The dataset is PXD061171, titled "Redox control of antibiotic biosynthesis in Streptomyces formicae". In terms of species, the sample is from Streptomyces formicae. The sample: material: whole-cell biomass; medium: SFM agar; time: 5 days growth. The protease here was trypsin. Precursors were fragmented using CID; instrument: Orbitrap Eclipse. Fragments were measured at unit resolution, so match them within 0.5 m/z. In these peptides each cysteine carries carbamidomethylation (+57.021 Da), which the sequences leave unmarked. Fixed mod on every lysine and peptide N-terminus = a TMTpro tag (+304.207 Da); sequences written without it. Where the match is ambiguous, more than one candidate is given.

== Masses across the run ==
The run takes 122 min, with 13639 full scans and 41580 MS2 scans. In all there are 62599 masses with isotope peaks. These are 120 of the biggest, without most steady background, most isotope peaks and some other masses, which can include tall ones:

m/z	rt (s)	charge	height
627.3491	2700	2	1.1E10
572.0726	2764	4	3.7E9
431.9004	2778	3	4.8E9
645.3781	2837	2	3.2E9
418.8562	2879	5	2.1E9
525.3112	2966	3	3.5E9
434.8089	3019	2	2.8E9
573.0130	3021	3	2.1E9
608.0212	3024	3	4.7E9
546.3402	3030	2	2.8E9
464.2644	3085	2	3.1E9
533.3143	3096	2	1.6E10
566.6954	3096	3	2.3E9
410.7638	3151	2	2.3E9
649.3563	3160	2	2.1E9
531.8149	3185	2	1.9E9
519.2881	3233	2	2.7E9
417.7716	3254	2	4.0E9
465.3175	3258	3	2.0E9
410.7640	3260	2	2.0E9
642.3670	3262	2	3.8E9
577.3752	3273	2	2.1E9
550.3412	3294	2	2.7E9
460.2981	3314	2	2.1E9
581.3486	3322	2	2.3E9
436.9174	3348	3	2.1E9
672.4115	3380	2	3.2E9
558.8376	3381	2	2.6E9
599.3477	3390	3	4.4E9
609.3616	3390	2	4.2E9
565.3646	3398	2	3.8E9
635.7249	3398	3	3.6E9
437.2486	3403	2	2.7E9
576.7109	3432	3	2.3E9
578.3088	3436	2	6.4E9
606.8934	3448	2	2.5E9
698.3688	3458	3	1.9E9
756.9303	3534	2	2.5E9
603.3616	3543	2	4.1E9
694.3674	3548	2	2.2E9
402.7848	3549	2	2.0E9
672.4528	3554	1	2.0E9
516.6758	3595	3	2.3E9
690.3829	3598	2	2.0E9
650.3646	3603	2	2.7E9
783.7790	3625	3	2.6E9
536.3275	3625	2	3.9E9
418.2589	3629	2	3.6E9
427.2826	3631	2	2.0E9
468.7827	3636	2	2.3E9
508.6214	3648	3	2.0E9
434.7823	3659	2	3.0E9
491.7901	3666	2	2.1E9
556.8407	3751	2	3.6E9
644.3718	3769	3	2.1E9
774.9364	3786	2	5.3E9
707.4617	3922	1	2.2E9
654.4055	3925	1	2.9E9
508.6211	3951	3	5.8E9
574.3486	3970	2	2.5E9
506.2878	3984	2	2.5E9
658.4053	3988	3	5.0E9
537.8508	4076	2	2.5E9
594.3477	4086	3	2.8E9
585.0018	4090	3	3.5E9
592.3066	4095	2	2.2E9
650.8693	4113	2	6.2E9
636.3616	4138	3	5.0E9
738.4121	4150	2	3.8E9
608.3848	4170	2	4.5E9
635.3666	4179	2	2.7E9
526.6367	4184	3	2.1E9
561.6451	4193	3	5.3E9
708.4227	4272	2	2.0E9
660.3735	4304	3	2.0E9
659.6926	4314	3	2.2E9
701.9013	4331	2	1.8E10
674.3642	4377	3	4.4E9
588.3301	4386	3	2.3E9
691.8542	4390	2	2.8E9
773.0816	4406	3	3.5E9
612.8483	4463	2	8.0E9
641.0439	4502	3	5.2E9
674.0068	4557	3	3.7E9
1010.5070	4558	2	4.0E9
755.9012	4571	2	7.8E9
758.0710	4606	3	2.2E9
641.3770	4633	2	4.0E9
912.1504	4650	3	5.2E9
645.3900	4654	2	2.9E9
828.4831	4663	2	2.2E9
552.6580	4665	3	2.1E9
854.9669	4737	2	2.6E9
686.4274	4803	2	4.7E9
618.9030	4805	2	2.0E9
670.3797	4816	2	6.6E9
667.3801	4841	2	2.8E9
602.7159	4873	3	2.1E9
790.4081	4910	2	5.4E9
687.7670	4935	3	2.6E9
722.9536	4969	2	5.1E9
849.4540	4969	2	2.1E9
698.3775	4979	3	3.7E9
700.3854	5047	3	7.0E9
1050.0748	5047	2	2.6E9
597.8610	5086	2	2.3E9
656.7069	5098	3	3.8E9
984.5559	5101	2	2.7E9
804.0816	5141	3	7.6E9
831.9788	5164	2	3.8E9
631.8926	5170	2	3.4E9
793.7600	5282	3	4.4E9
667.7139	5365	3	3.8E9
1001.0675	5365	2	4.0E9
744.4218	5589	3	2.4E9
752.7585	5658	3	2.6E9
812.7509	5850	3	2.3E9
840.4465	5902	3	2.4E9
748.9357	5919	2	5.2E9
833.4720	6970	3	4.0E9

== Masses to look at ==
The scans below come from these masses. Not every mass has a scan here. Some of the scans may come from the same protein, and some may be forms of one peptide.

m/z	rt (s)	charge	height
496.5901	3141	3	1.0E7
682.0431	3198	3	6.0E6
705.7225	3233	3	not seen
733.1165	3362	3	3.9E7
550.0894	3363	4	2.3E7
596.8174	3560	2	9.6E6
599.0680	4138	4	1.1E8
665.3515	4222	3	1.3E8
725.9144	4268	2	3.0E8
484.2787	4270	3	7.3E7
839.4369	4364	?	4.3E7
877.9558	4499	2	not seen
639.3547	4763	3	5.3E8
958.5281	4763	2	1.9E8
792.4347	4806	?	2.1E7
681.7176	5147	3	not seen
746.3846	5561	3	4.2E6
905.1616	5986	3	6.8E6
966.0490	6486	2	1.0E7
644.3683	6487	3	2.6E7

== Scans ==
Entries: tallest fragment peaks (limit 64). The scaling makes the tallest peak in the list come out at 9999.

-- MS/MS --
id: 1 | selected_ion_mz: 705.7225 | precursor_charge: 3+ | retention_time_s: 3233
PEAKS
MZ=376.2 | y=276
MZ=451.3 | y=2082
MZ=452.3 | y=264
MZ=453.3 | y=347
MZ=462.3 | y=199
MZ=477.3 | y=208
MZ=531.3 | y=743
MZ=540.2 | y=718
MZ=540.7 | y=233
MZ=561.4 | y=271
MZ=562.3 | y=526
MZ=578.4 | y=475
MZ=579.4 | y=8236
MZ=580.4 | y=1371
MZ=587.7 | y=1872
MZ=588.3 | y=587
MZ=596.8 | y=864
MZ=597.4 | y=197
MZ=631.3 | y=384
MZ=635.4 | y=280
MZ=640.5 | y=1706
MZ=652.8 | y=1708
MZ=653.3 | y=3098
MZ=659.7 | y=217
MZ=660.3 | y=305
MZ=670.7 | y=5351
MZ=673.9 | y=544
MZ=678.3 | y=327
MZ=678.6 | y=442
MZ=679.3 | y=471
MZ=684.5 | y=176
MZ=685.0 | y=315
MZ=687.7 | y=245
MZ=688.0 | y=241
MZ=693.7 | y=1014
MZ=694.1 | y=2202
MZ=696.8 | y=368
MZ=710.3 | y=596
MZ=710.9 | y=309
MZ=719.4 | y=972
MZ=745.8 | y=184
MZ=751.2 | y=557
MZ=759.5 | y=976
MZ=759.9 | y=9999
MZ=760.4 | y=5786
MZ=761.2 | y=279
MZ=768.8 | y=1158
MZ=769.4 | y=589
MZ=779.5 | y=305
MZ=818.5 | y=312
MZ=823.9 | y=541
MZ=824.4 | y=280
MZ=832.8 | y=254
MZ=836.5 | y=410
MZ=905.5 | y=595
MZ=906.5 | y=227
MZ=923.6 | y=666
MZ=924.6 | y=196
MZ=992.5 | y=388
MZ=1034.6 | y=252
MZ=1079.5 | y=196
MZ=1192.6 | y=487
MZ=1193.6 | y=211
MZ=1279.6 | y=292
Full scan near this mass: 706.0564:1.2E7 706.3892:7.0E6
Call: ATSAGDANSLSGTVQK (prob. 0.99)
Protein: Alkaline shock protein 23 (KY5_6522c, A0A291QIA6)
Peak identities: {"376.2": "b1", "451.3": "y1", "452.3": "y1 13C", "477.3": "b2", "561.4": "y2-H2O", "579.4": "y2", "580.4": "y2 13C", "587.7": "b10-H2O^2", "596.8": "b10^2", "635.4": "b4", "640.5": "b11^2", "678.6": "y3", "719.4": "b13^2", "759.9": "b14-H2O^2", "768.8": "b14^2", "779.5": "y4", "818.5": "y5-H2O", "836.5": "y5", "905.5": "y6-H2O", "923.6": "y6", "924.6": "y6 13C", "992.5": "b8", "1079.5": "b9", "1192.6": "b10", "1193.6": "b10 13C", "1279.6": "b11"}

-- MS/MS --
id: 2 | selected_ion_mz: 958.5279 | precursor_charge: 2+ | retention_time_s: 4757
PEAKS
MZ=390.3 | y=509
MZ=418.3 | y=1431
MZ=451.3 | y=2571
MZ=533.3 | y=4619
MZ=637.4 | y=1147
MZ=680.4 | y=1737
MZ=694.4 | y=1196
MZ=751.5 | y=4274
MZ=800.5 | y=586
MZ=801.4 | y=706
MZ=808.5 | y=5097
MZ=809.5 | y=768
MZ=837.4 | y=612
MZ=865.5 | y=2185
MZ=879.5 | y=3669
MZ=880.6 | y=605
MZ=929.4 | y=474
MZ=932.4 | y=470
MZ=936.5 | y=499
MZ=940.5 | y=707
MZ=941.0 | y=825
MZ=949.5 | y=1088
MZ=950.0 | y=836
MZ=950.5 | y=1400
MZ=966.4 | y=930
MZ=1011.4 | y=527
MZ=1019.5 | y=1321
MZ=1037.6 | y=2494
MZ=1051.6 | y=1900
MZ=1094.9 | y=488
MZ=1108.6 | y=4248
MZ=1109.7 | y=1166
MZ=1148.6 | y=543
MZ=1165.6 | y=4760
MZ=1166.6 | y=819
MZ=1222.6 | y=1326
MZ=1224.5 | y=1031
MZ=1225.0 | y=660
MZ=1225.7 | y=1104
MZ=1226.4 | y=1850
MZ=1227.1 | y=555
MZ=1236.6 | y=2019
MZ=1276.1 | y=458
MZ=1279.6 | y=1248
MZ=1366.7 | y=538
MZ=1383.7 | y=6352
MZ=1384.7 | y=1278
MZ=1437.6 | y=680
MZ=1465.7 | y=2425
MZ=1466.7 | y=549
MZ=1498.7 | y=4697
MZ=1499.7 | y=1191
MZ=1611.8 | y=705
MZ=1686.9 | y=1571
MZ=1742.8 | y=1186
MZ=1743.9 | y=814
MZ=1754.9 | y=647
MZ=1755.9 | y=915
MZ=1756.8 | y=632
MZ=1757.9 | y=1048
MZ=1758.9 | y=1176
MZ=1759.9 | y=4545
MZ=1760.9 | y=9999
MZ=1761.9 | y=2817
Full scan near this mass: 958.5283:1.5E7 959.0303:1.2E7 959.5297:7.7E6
Call: IDFANTAAGGGWK (prob. 0.99)
Protein: Calcium-binding protein (KY5_3621c, A0A291QAC4)
Peak identities: {"390.3": "a1", "418.3": "b1", "451.3": "y1", "533.3": "b2", "637.4": "y2", "680.4": "b3", "694.4": "y3", "751.5": "y4 or b4", "808.5": "y5", "809.5": "y5 13C", "837.4": "a5", "865.5": "b5", "879.5": "y6", "880.6": "y6 13C", "950.5": "y7", "966.4": "b6", "1019.5": "b7-H2O", "1037.6": "b7", "1051.6": "y8", "1108.6": "b8", "1109.7": "b8 13C", "1165.6": "y9", "1166.6": "y9 13C", "1222.6": "b10", "1236.6": "y10", "1279.6": "b11", "1366.7": "y11-NH3", "1383.7": "y11", "1384.7": "y11 13C", "1437.6": "a12", "1465.7": "b12", "1466.7": "b12 13C", "1498.7": "y12", "1499.7": "y12 13C"}

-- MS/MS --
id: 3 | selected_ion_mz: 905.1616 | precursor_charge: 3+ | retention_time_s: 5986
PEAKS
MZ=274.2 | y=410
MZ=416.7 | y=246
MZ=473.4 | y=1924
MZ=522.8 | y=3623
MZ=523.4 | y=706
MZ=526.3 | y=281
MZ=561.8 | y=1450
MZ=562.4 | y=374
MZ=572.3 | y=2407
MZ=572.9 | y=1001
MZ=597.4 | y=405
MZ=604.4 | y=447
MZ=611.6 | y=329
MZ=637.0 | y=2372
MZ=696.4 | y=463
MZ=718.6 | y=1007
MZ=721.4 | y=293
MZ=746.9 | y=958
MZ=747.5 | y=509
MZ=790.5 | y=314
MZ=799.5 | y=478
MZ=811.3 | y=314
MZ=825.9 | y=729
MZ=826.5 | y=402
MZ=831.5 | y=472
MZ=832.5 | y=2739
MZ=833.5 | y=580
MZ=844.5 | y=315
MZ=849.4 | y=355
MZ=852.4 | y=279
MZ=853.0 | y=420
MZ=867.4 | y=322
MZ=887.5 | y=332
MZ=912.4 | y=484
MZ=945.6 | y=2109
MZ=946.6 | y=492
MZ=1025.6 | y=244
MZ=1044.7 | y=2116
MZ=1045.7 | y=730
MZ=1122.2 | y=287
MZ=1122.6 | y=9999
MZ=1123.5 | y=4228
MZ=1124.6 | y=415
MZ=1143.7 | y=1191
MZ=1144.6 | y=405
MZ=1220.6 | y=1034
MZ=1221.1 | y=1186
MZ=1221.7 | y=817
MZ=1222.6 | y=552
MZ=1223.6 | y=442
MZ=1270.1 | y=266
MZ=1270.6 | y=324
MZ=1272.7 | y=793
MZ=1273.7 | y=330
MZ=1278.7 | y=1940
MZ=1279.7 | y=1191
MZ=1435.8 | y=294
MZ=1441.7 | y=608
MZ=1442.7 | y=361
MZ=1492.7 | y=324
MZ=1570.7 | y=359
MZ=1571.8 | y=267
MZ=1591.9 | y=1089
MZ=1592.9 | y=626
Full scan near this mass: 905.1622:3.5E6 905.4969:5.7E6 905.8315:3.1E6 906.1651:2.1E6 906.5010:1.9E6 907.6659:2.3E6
Call: AIDLDIVVEYGVPITDVAHDVR (prob. 0.99)
Protein: Alkaline shock protein 23 (KY5_6522c, A0A291QIA6)
Peak identities: {"274.2": "y2", "473.4": "b6^2", "522.8": "b7^2", "526.3": "y4", "561.8": "y10^2", "572.3": "b8^2", "597.4": "y5", "604.4": "b3", "611.6": "y11^2", "637.0": "b9^2", "696.4": "y6", "718.6": "b10^2", "721.4": "y13^2", "746.9": "b11^2", "811.3": "y7", "826.5": "y15-H2O^2", "832.5": "b5", "833.5": "b5 13C", "912.4": "y8", "945.6": "b6", "946.6": "b6 13C", "1025.6": "y9", "1044.7": "b7", "1045.7": "b7 13C", "1122.6": "y10", "1123.5": "y10 13C", "1143.7": "b8", "1144.6": "b8 13C", "1221.1": "b20^2", "1270.1": "b21^2", "1272.7": "b9", "1273.7": "b9 13C", "1278.7": "y12", "1279.7": "y12 13C", "1435.8": "b10", "1441.7": "y13", "1442.7": "y13 13C", "1492.7": "b11", "1570.7": "y14", "1571.8": "y14 13C", "1591.9": "b12", "1592.9": "b12 13C"}

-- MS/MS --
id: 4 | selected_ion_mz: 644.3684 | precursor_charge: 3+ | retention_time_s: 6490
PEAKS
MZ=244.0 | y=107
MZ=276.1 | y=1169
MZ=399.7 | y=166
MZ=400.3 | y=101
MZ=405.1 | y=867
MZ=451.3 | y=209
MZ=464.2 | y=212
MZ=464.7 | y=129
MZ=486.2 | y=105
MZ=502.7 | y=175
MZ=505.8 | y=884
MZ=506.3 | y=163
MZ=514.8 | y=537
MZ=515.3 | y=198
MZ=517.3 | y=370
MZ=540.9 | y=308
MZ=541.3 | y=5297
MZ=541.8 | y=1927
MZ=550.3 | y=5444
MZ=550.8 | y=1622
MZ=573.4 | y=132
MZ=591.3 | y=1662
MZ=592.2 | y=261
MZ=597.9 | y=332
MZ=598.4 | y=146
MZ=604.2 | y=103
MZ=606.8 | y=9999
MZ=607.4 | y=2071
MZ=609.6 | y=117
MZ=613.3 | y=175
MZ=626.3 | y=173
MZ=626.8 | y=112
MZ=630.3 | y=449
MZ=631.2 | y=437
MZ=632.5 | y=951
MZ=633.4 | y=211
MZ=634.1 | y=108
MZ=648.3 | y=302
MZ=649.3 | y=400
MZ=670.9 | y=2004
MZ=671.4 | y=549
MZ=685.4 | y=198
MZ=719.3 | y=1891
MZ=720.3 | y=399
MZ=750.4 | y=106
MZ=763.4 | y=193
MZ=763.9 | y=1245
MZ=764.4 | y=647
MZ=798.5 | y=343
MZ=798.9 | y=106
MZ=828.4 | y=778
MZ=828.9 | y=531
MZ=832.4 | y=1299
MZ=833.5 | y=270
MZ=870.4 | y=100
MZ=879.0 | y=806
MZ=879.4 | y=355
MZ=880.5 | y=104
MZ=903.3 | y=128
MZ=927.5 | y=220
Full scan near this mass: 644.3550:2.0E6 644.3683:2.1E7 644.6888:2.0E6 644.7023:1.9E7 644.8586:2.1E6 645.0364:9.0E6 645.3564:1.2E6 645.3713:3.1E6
Call: LVPAIETALAGWETR (prob. 0.90)
Protein: GTPase Der (der, A0A291Q5A9)
Peak identities: {"276.1": "y2", "405.1": "y3", "505.8": "b7-H2O^2", "514.8": "b7^2", "517.3": "b2", "541.3": "b8-H2O^2", "550.3": "b8^2", "591.3": "y4", "592.2": "y4 13C", "597.9": "b9-H2O^2", "606.8": "b9^2", "630.3": "y5-H2O", "648.3": "y5", "670.9": "b11^2", "719.3": "y6", "720.3": "y6 13C", "763.9": "b12^2", "798.5": "b5", "828.4": "b13^2", "832.4": "y7", "833.5": "y7 13C", "879.0": "b14^2", "927.5": "b6"}

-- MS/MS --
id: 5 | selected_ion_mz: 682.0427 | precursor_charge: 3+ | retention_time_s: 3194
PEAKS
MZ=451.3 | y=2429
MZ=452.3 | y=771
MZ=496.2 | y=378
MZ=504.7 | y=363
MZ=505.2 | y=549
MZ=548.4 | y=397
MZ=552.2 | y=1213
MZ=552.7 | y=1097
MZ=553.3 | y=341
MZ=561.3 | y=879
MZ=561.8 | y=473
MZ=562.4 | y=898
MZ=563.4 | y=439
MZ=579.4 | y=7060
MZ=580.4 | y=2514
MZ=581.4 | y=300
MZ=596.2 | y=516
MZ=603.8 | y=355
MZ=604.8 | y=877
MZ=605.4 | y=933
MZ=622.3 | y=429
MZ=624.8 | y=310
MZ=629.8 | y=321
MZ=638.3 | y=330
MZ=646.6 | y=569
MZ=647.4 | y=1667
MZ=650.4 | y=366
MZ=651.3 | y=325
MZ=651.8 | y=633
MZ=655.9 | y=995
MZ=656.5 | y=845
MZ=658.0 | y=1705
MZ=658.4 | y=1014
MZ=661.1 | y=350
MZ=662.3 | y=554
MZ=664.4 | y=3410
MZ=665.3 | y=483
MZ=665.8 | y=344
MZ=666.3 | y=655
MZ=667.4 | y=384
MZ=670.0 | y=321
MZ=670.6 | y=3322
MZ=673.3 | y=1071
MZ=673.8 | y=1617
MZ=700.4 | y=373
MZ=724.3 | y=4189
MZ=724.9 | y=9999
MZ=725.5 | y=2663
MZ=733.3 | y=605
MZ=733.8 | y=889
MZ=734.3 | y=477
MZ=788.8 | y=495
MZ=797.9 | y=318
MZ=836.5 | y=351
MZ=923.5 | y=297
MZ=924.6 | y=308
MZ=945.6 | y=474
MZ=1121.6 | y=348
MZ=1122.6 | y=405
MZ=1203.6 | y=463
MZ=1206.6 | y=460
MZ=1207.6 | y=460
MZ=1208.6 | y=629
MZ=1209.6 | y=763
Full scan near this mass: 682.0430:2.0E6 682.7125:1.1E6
Compared with scan 1, this peptide measures about 71.04 Da lighter. Recurring here: scan 1's y1, y2, y5 and y6. Shifted by that mass, divided by the ion's charge: scan 1's b10 to 1121.6 (b9 here), b11 to 1208.6 (b10 here), b11^2 to 604.8 (b10^2 here).
Call: TSAGDANSLSGTVQK (prob. 0.70); or anything else (prob. 0.30)
Protein: Alkaline shock protein 23 (KY5_6522c, A0A291QIA6), if the peptide is right
Peak identities: {"451.3": "y1", "552.2": "b9-H2O^2", "561.3": "b9^2 or y2-H2O", "562.4": "y8^2 or y2-NH3", "579.4": "y2", "580.4": "y2 13C", "604.8": "b10^2", "724.3": "b13-H2O^2", "733.8": "b13^2", "836.5": "y5", "923.5": "y6", "1121.6": "b9", "1208.6": "b10"}

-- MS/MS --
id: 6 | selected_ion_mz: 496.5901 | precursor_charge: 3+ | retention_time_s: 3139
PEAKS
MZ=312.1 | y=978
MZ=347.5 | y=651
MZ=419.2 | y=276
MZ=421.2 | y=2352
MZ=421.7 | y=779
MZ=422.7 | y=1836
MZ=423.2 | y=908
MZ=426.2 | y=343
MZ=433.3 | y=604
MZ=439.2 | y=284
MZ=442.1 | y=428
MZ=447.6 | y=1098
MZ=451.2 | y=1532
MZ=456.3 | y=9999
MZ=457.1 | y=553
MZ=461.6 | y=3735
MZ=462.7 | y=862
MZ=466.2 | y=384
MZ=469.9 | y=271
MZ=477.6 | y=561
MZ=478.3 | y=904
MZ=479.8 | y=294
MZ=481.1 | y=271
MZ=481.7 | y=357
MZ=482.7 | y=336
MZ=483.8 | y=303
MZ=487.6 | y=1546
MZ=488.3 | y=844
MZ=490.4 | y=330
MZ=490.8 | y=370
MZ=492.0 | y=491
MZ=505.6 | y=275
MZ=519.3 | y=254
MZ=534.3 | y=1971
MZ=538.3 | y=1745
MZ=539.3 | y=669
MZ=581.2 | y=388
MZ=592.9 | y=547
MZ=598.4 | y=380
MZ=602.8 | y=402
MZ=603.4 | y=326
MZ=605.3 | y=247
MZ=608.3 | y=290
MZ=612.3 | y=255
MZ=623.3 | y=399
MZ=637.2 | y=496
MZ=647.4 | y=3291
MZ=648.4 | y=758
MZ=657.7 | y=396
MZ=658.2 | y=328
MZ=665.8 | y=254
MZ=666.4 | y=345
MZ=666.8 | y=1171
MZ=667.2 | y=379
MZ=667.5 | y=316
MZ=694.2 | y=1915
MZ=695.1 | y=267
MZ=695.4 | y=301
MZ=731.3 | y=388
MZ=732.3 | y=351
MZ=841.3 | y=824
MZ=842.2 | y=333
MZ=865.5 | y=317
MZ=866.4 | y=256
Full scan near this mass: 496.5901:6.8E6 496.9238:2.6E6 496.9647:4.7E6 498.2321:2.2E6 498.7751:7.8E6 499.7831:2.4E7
Call: TGAIFGGEHSAH (prob. 0.99)
Protein: Phosphomannomutase (KY5_3193c, A0A291Q924)
Peak identities: {"421.2": "y8^2", "451.2": "y4", "534.3": "b3", "637.2": "y6", "647.4": "b4", "648.4": "b4 13C", "666.8": "b11^2", "694.2": "y7", "695.1": "y7 13C", "841.3": "y8", "842.2": "y8 13C"}

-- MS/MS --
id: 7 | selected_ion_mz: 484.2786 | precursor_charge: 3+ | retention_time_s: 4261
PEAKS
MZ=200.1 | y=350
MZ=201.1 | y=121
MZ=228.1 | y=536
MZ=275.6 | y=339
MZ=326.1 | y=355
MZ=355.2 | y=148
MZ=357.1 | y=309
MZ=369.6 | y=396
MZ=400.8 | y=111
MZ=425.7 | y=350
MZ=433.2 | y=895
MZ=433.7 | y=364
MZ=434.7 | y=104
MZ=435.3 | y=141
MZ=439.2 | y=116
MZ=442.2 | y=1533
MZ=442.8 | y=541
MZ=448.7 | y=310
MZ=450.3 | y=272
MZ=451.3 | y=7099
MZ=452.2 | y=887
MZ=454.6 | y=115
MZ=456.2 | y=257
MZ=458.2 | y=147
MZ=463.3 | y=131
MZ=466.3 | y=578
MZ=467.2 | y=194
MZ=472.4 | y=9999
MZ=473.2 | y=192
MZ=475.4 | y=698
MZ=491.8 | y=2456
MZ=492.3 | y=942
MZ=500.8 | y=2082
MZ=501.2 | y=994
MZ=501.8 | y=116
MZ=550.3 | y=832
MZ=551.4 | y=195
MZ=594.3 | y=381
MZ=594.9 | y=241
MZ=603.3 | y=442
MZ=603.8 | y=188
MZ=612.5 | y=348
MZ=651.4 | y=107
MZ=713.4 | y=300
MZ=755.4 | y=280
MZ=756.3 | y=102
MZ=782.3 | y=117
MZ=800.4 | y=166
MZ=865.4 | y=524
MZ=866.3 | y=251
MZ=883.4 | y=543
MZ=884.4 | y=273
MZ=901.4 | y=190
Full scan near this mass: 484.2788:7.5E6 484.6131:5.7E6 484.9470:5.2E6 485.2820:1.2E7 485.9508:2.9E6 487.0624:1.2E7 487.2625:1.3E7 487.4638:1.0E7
Call: ASSYSTVK (prob. 0.90)
Protein: Calcium-binding protein (KY5_3621c, A0A291QAC4)
Peak identities: {"357.1": "b4^2", "433.2": "y1-H2O", "442.2": "b6-H2O^2 or y5-H2O^2", "451.3": "y1 or y5^2", "491.8": "b7-H2O^2", "500.8": "b7^2", "550.3": "y2 or b3", "713.4": "b4"}

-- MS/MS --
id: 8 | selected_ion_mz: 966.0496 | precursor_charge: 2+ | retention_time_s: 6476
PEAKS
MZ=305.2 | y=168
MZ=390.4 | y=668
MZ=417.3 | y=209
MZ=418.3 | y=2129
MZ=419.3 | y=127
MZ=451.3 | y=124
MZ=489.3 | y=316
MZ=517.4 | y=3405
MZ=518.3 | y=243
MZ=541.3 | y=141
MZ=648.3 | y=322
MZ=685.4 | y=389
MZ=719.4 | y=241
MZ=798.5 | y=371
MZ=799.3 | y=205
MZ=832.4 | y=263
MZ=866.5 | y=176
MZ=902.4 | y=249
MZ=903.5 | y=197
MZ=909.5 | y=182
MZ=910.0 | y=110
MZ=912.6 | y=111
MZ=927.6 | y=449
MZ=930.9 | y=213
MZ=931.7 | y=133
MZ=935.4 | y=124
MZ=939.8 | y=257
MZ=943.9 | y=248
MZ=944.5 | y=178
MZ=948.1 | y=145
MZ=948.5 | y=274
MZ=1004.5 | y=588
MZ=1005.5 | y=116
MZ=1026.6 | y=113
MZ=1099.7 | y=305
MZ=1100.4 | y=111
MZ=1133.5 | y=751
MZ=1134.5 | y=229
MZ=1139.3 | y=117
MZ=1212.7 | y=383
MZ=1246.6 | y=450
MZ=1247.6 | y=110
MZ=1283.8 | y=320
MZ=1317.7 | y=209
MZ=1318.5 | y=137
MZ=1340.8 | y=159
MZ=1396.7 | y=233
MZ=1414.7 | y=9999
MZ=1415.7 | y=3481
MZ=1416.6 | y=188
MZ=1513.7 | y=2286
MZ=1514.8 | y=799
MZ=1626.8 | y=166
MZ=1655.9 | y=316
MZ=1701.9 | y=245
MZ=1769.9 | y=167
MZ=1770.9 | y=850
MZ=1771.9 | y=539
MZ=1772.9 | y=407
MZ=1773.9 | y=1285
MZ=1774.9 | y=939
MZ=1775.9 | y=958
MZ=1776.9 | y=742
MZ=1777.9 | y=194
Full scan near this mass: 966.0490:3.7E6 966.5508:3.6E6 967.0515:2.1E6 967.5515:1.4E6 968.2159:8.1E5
The same neutral mass as scan 4, at another charge and at about the same time. Recurring here: that scan's b2, b5, b6, y5, y6 and y7.
Call: LVPAIETALAGWETR (prob. 0.99)
Protein: GTPase Der (der, A0A291Q5A9)
Peak identities: {"390.4": "a1", "418.3": "b1", "419.3": "b1 13C", "489.3": "a2", "517.4": "b2", "518.3": "b2 13C", "648.3": "y5", "685.4": "b4", "719.4": "y6", "798.5": "b5", "799.3": "b5 13C", "832.4": "y7", "927.6": "b6", "1004.5": "y9", "1005.5": "y9 13C", "1099.7": "b8", "1133.5": "y10", "1134.5": "y10 13C", "1212.7": "b9", "1246.6": "y11", "1247.6": "y11 13C", "1283.8": "b10", "1317.7": "y12", "1318.5": "y12 13C", "1340.8": "b11", "1396.7": "y13-H2O", "1414.7": "y13", "1415.7": "y13 13C", "1513.7": "y14", "1514.8": "y14 13C", "1655.9": "b13"}

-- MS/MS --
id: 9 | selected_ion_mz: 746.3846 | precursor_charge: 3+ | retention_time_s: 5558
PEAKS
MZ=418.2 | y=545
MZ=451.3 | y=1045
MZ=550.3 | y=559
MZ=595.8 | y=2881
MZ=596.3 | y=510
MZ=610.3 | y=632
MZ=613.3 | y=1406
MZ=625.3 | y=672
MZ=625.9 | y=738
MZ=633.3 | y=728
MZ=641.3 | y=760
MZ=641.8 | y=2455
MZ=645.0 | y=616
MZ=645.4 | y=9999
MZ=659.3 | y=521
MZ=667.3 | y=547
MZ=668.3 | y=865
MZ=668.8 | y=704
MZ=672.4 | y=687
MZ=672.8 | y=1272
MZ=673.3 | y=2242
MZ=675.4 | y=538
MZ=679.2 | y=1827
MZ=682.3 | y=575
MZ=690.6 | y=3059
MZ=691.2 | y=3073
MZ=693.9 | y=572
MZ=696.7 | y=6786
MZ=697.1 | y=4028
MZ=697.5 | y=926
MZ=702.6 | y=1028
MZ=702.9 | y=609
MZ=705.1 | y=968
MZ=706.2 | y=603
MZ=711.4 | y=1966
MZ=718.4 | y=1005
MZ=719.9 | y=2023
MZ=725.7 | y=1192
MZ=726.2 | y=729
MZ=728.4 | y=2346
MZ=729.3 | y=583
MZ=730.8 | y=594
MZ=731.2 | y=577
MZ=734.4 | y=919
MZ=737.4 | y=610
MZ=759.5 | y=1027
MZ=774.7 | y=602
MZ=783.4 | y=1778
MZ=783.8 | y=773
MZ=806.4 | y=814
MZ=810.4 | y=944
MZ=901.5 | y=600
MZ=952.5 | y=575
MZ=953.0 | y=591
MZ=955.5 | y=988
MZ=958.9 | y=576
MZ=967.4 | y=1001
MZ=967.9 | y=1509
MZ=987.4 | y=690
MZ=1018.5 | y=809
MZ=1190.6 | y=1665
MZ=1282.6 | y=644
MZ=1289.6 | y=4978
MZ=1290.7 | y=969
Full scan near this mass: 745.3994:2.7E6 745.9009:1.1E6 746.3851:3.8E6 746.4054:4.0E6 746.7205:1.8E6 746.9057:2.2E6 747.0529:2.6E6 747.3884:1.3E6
Call: CFVVDENGGPVSPSAITAL (prob. 0.90)
Protein: Phosphomannomutase (KY5_3193c, A0A291Q924)
Peak identities: {"641.8": "b9^2", "672.4": "y7", "690.6": "b10^2", "711.4": "b3", "759.5": "y8", "783.4": "b12^2", "810.4": "b4", "955.5": "y10", "967.9": "b16^2", "1018.5": "b17^2", "1282.6": "b9"}

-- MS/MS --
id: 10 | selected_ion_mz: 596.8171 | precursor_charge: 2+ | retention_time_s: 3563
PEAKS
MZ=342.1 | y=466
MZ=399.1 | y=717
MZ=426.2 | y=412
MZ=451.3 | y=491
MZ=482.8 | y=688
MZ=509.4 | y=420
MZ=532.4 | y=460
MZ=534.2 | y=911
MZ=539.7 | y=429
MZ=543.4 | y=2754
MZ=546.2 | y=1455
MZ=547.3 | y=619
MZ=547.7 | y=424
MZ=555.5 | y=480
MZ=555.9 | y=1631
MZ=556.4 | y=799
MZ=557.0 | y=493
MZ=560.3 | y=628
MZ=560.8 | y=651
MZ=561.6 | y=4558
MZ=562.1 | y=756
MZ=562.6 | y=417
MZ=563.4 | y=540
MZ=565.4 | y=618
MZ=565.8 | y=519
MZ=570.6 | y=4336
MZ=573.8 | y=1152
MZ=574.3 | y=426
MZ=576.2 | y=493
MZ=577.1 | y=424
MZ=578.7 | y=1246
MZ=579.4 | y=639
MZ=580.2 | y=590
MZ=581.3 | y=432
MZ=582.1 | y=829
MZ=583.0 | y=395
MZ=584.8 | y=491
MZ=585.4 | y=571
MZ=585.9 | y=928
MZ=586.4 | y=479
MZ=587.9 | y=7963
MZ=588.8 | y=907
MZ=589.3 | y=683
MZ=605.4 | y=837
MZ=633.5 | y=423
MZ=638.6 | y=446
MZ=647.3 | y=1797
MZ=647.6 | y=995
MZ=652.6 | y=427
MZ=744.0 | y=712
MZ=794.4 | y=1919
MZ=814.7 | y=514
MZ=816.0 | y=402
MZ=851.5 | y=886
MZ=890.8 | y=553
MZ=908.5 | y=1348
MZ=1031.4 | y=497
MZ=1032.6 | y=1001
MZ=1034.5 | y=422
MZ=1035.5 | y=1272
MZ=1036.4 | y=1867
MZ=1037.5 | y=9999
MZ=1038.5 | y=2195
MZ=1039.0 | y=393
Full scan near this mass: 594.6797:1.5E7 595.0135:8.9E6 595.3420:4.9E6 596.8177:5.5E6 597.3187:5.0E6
Relative to scan 6, the neutral mass is about 295.13 Da lighter. Recurring here: that scan's b3 and b4. Shifted by that mass: that scan's y6 to 342.1 (y3 here), y7 to 399.1 (y4 here), y8 to 546.2 (y5 here).
Call: TGAIFGGEH (prob. 0.99)
Protein: Phosphomannomutase (KY5_3193c, A0A291Q924)
Peak identities: {"342.1": "y3", "399.1": "y4", "534.2": "b3", "546.2": "y5", "547.3": "y5 13C", "587.9": "p-H2O^2", "647.3": "b4", "794.4": "b5", "851.5": "b6", "908.5": "b7", "1037.5": "b8", "1038.5": "b8 13C"}

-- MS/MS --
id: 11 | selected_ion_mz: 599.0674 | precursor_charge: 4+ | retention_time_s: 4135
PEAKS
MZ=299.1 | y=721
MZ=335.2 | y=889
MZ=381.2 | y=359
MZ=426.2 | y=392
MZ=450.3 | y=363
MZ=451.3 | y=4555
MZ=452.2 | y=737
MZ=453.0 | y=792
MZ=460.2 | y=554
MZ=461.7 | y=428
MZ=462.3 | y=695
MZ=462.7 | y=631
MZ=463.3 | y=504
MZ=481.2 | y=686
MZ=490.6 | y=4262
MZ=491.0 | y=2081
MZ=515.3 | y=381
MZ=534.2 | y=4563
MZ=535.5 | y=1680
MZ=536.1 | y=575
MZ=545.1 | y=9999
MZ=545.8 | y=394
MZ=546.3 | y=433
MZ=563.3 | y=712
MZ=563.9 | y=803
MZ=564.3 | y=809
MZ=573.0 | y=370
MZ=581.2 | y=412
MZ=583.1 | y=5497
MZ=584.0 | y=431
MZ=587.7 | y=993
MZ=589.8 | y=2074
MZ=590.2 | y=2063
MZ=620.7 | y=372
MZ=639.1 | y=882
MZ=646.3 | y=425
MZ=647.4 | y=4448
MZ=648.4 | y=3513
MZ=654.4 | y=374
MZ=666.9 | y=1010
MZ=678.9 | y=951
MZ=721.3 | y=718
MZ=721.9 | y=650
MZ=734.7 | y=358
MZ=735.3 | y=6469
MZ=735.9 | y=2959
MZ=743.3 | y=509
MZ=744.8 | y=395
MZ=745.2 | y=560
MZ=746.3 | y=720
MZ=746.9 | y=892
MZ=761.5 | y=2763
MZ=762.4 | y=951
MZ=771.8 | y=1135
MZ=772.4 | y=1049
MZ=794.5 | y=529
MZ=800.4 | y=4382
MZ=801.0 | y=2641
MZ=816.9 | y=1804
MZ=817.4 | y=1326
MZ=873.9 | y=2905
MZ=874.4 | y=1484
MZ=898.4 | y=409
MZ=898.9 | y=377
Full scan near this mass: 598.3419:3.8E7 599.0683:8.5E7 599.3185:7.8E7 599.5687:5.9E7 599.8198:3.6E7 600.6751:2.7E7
Relative to scan 6, the neutral mass is about 905.49 Da heavier. Recurring here: scan 6's b4 and b11^2. Moved by the same mass, divided by the ion's charge: scan 6's y8^2 to 873.9 (y12^2 here).
Call: TGAIFGGEHSAHYYFK (prob. 0.99)
Protein: Phosphomannomutase (KY5_3193c, A0A291Q924)
Peak identities: {"451.3": "y1", "452.2": "y1 13C", "490.6": "b12^3", "534.2": "b3 or y11^3", "545.1": "b13^3", "583.1": "y12^3", "587.7": "b9^2", "647.4": "b4", "666.9": "b11^2", "678.9": "y8^2", "735.3": "b12^2", "761.5": "y3", "762.4": "y3 13C", "771.8": "y10^2", "794.5": "b5", "800.4": "y11^2", "816.9": "b13^2", "873.9": "y12^2", "898.4": "b14^2"}

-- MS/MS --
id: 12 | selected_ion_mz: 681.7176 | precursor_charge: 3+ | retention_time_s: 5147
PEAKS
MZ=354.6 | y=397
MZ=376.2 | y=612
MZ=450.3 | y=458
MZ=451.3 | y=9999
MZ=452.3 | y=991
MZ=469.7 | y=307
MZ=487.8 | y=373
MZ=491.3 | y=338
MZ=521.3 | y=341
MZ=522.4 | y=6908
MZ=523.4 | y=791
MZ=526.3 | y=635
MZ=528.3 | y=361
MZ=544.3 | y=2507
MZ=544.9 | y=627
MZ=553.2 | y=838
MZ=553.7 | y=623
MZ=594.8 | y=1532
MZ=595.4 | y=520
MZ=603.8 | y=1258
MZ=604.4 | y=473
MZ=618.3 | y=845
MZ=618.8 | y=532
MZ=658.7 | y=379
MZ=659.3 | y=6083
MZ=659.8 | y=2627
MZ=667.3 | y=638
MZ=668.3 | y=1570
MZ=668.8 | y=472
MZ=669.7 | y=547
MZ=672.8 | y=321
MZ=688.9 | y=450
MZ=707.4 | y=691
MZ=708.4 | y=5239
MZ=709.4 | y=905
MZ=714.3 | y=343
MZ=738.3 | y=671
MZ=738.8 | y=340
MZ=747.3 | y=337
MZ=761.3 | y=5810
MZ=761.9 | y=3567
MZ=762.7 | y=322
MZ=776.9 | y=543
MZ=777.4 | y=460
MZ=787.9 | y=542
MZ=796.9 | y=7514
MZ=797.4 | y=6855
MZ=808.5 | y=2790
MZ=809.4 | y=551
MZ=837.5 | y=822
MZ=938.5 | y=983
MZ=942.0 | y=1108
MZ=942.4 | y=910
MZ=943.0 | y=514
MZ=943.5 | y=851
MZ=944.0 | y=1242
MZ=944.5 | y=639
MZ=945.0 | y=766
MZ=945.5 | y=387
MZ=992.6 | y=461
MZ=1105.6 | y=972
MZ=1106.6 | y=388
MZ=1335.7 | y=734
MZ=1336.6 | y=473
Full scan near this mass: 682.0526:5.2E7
Call: APSFTPSITEWAK (prob. 0.99)
Protein: Rossmann fold nucleotide-binding protein (KY5_5805c, A0A291QHA3)
Peak identities: {"376.2": "b1", "451.3": "y1", "452.3": "y1 13C", "469.7": "y5^2", "487.8": "b7-H2O^2", "522.4": "y2", "523.4": "y2 13C", "526.3": "y6^2", "544.3": "b8-H2O^2", "553.2": "b8^2", "594.8": "b9-H2O^2", "603.8": "b9^2", "618.3": "y8^2", "659.3": "b10-H2O^2", "668.3": "b10^2", "707.4": "b4", "708.4": "y3", "709.4": "y3 13C", "761.3": "b11^2", "787.9": "b12-H2O^2", "796.9": "b12^2", "808.5": "b5", "809.4": "b5 13C", "837.5": "y4", "938.5": "y5", "992.6": "b7", "1105.6": "b8", "1106.6": "b8 13C", "1335.7": "b10"}

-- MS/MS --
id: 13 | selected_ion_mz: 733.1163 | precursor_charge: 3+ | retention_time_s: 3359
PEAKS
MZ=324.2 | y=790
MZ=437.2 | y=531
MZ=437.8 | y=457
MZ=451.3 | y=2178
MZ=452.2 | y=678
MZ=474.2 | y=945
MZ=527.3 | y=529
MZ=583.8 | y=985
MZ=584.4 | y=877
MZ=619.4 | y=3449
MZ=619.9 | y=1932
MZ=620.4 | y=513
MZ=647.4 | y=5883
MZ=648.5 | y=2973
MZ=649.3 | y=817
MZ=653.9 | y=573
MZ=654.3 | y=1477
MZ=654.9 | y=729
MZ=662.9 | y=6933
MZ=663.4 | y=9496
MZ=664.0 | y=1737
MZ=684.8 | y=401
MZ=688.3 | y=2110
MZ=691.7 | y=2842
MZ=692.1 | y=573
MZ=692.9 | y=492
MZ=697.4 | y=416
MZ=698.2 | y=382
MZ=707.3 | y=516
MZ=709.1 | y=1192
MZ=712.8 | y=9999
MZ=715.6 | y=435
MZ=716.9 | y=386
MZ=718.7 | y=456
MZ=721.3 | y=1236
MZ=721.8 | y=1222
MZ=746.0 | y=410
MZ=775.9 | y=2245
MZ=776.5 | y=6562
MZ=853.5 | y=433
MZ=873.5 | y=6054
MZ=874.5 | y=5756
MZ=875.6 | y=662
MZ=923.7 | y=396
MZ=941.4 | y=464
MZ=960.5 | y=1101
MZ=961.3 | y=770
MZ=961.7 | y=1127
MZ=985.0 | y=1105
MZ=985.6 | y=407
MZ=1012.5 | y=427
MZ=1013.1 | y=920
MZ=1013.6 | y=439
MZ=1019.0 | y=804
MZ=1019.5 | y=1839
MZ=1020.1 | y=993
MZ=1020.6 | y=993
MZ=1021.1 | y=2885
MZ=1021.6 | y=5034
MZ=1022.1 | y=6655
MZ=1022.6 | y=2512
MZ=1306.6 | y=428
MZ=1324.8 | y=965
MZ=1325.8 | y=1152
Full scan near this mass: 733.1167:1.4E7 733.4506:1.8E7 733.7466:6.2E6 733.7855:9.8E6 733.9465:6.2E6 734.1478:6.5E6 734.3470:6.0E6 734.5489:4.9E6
Call: KLTTNASPEPVK (prob. 0.99)
Protein: Calcium-binding protein (KY5_3621c, A0A291QAC4)
Peak identities: {"324.2": "y3^2", "437.2": "y5^2", "451.3": "y1", "452.2": "y1 13C", "583.8": "b5^2", "619.4": "b6^2", "647.4": "y3", "648.5": "y3 13C", "653.9": "b7-H2O^2", "663.4": "b7^2", "775.9": "b9^2", "776.5": "y4", "873.5": "y5", "923.7": "a3", "960.5": "y6", "1013.6": "y7-H2O", "1324.8": "b7"}

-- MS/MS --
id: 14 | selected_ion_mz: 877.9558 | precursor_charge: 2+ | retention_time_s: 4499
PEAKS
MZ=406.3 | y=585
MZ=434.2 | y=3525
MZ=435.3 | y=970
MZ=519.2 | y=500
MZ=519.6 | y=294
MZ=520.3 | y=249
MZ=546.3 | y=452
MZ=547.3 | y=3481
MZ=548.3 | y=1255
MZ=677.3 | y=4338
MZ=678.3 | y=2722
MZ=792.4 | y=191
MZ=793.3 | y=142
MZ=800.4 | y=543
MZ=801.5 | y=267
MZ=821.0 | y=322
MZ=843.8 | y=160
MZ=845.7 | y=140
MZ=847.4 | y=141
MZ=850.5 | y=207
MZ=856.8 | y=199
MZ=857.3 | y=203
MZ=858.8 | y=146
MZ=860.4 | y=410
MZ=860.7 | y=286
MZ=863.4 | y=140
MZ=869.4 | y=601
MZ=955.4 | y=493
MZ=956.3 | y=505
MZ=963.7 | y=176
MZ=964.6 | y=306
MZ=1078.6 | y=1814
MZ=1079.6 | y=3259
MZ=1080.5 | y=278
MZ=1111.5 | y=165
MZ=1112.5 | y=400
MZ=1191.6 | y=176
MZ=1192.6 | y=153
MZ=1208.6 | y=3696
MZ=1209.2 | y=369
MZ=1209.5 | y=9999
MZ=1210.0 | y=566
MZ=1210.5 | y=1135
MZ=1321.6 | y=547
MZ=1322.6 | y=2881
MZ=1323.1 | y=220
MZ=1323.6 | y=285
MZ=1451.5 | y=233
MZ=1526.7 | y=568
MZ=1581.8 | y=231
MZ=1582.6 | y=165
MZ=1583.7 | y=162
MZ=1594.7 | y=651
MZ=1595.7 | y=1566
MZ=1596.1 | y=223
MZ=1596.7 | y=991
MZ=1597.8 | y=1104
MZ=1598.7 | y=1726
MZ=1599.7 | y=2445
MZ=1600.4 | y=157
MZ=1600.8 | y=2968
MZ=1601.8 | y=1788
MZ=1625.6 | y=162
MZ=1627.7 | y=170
Call: EIPGVYDMGGGLSR (prob. 0.99)
Protein: Alkaline shock protein 23 (KY5_6522c, A0A291QIA6)
Peak identities: {"406.3": "a1", "434.2": "b1", "435.3": "b1 13C", "546.3": "y6", "547.3": "b2", "548.3": "b2 13C", "677.3": "y7", "800.4": "b5", "801.5": "b5 13C", "955.4": "y9", "1078.6": "b7", "1208.6": "y12", "1209.5": "b8", "1321.6": "y13"}

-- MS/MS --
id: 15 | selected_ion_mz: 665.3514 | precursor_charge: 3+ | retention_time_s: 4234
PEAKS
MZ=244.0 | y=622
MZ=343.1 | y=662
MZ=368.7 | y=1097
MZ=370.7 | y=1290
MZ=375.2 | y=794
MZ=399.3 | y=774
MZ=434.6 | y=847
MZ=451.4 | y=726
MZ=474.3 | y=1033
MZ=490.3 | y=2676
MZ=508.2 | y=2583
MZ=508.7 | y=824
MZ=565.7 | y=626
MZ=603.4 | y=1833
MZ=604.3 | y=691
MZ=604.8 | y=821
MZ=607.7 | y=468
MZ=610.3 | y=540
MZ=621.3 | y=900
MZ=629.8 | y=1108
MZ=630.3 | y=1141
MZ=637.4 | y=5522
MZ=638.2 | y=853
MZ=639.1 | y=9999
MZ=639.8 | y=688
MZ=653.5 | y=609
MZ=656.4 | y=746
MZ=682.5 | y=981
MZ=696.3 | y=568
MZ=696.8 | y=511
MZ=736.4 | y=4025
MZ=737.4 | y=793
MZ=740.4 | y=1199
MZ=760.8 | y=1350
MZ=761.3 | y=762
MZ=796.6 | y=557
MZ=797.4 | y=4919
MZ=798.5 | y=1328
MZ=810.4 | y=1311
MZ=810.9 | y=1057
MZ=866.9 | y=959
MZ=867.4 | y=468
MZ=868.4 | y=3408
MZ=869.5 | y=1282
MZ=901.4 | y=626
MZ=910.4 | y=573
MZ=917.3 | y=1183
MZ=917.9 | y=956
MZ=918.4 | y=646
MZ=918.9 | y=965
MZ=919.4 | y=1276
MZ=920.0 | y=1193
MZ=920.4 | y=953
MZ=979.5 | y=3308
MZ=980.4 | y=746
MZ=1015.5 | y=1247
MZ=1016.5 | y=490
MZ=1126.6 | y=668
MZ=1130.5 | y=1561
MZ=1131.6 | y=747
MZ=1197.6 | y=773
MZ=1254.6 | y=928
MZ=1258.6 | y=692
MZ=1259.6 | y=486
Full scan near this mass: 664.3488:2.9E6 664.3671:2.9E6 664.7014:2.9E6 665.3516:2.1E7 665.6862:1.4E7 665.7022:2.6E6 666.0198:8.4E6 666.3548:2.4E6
Call: GGAFVQDFAGHEVISR (prob. 0.99)
Protein: Secreted protein (KY5_3374c, A0A291Q9U0)
Peak identities: {"244.0": "y2-H2O", "368.7": "b5^2", "370.7": "y6^2", "375.2": "y3", "399.3": "y7^2", "434.6": "y8^2", "474.3": "y4", "490.3": "b3", "508.2": "y9^2", "565.7": "y10^2", "603.4": "y5", "604.3": "y5 13C", "621.3": "y11-NH3^2 or y11-H2O^2", "629.8": "y11^2", "637.4": "b4", "638.2": "b4 13C", "696.3": "b11^2", "736.4": "b5", "737.4": "b5 13C", "740.4": "y6", "760.8": "b12^2", "797.4": "y7", "798.5": "y7 13C", "810.4": "b13^2", "866.9": "b14^2", "868.4": "y8", "869.5": "y8 13C", "901.4": "b15-H2O^2", "910.4": "b15^2", "979.5": "b7", "980.4": "b7 13C", "1015.5": "y9", "1016.5": "y9 13C", "1126.6": "b8", "1130.5": "y10", "1131.6": "y10 13C", "1197.6": "b9", "1254.6": "b10", "1258.6": "y11", "1259.6": "y11 13C"}

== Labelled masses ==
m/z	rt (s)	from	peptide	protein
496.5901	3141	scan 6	TGAIFGGEHSAH	Phosphomannomutase (A0A291Q924)
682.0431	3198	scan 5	TSAGDANSLSGTVQK (uncertain)	Alkaline shock protein 23 (A0A291QIA6), if the peptide is right
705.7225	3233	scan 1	ATSAGDANSLSGTVQK	Alkaline shock protein 23 (A0A291QIA6)
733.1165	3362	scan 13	KLTTNASPEPVK	Calcium-binding protein (A0A291QAC4)
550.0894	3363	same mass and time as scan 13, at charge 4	KLTTNASPEPVK	Calcium-binding protein (A0A291QAC4)
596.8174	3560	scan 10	TGAIFGGEH	Phosphomannomutase (A0A291Q924)
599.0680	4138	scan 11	TGAIFGGEHSAHYYFK	Phosphomannomutase (A0A291Q924)
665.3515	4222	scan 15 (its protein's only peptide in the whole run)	GGAFVQDFAGHEVISR	Secreted protein (A0A291Q9U0) (rests on one peptide)
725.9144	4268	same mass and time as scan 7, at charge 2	ASSYSTVK	Calcium-binding protein (A0A291QAC4)
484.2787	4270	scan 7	ASSYSTVK	Calcium-binding protein (A0A291QAC4)
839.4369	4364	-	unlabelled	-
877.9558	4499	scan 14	EIPGVYDMGGGLSR	Alkaline shock protein 23 (A0A291QIA6)
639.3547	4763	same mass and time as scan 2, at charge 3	IDFANTAAGGGWK	Calcium-binding protein (A0A291QAC4)
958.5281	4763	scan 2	IDFANTAAGGGWK	Calcium-binding protein (A0A291QAC4)
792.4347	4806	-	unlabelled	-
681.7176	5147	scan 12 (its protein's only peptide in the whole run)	APSFTPSITEWAK	Rossmann fold nucleotide-binding protein (A0A291QHA3) (rests on one peptide)
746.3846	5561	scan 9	CFVVDENGGPVSPSAITAL	Phosphomannomutase (A0A291Q924)
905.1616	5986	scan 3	AIDLDIVVEYGVPITDVAHDVR	Alkaline shock protein 23 (A0A291QIA6)
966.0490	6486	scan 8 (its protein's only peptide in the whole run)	LVPAIETALAGWETR	der (rests on one peptide)
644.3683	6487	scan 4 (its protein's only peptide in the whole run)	LVPAIETALAGWETR	der (rests on one peptide)

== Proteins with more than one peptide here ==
- Scans 1, 3 and 14: 3 peptides of Alkaline shock protein 23 (KY5_6522c, A0A291QIA6). These scans cover residues 11-26, 67-80 and 110-131 of its 173 residues. Scan 5 may belong here too.
- Scans 2, 7 and 13: 3 peptides of Calcium-binding protein (KY5_3621c, A0A291QAC4). These scans cover residues 134-146, 175-186 and 224-231 of its 276 residues.
- Scans 6, 9, 10 and 11: 4 peptides of Phosphomannomutase (KY5_3193c, A0A291Q924). These scans cover residues 249-267 and 320-335 of its 454 residues.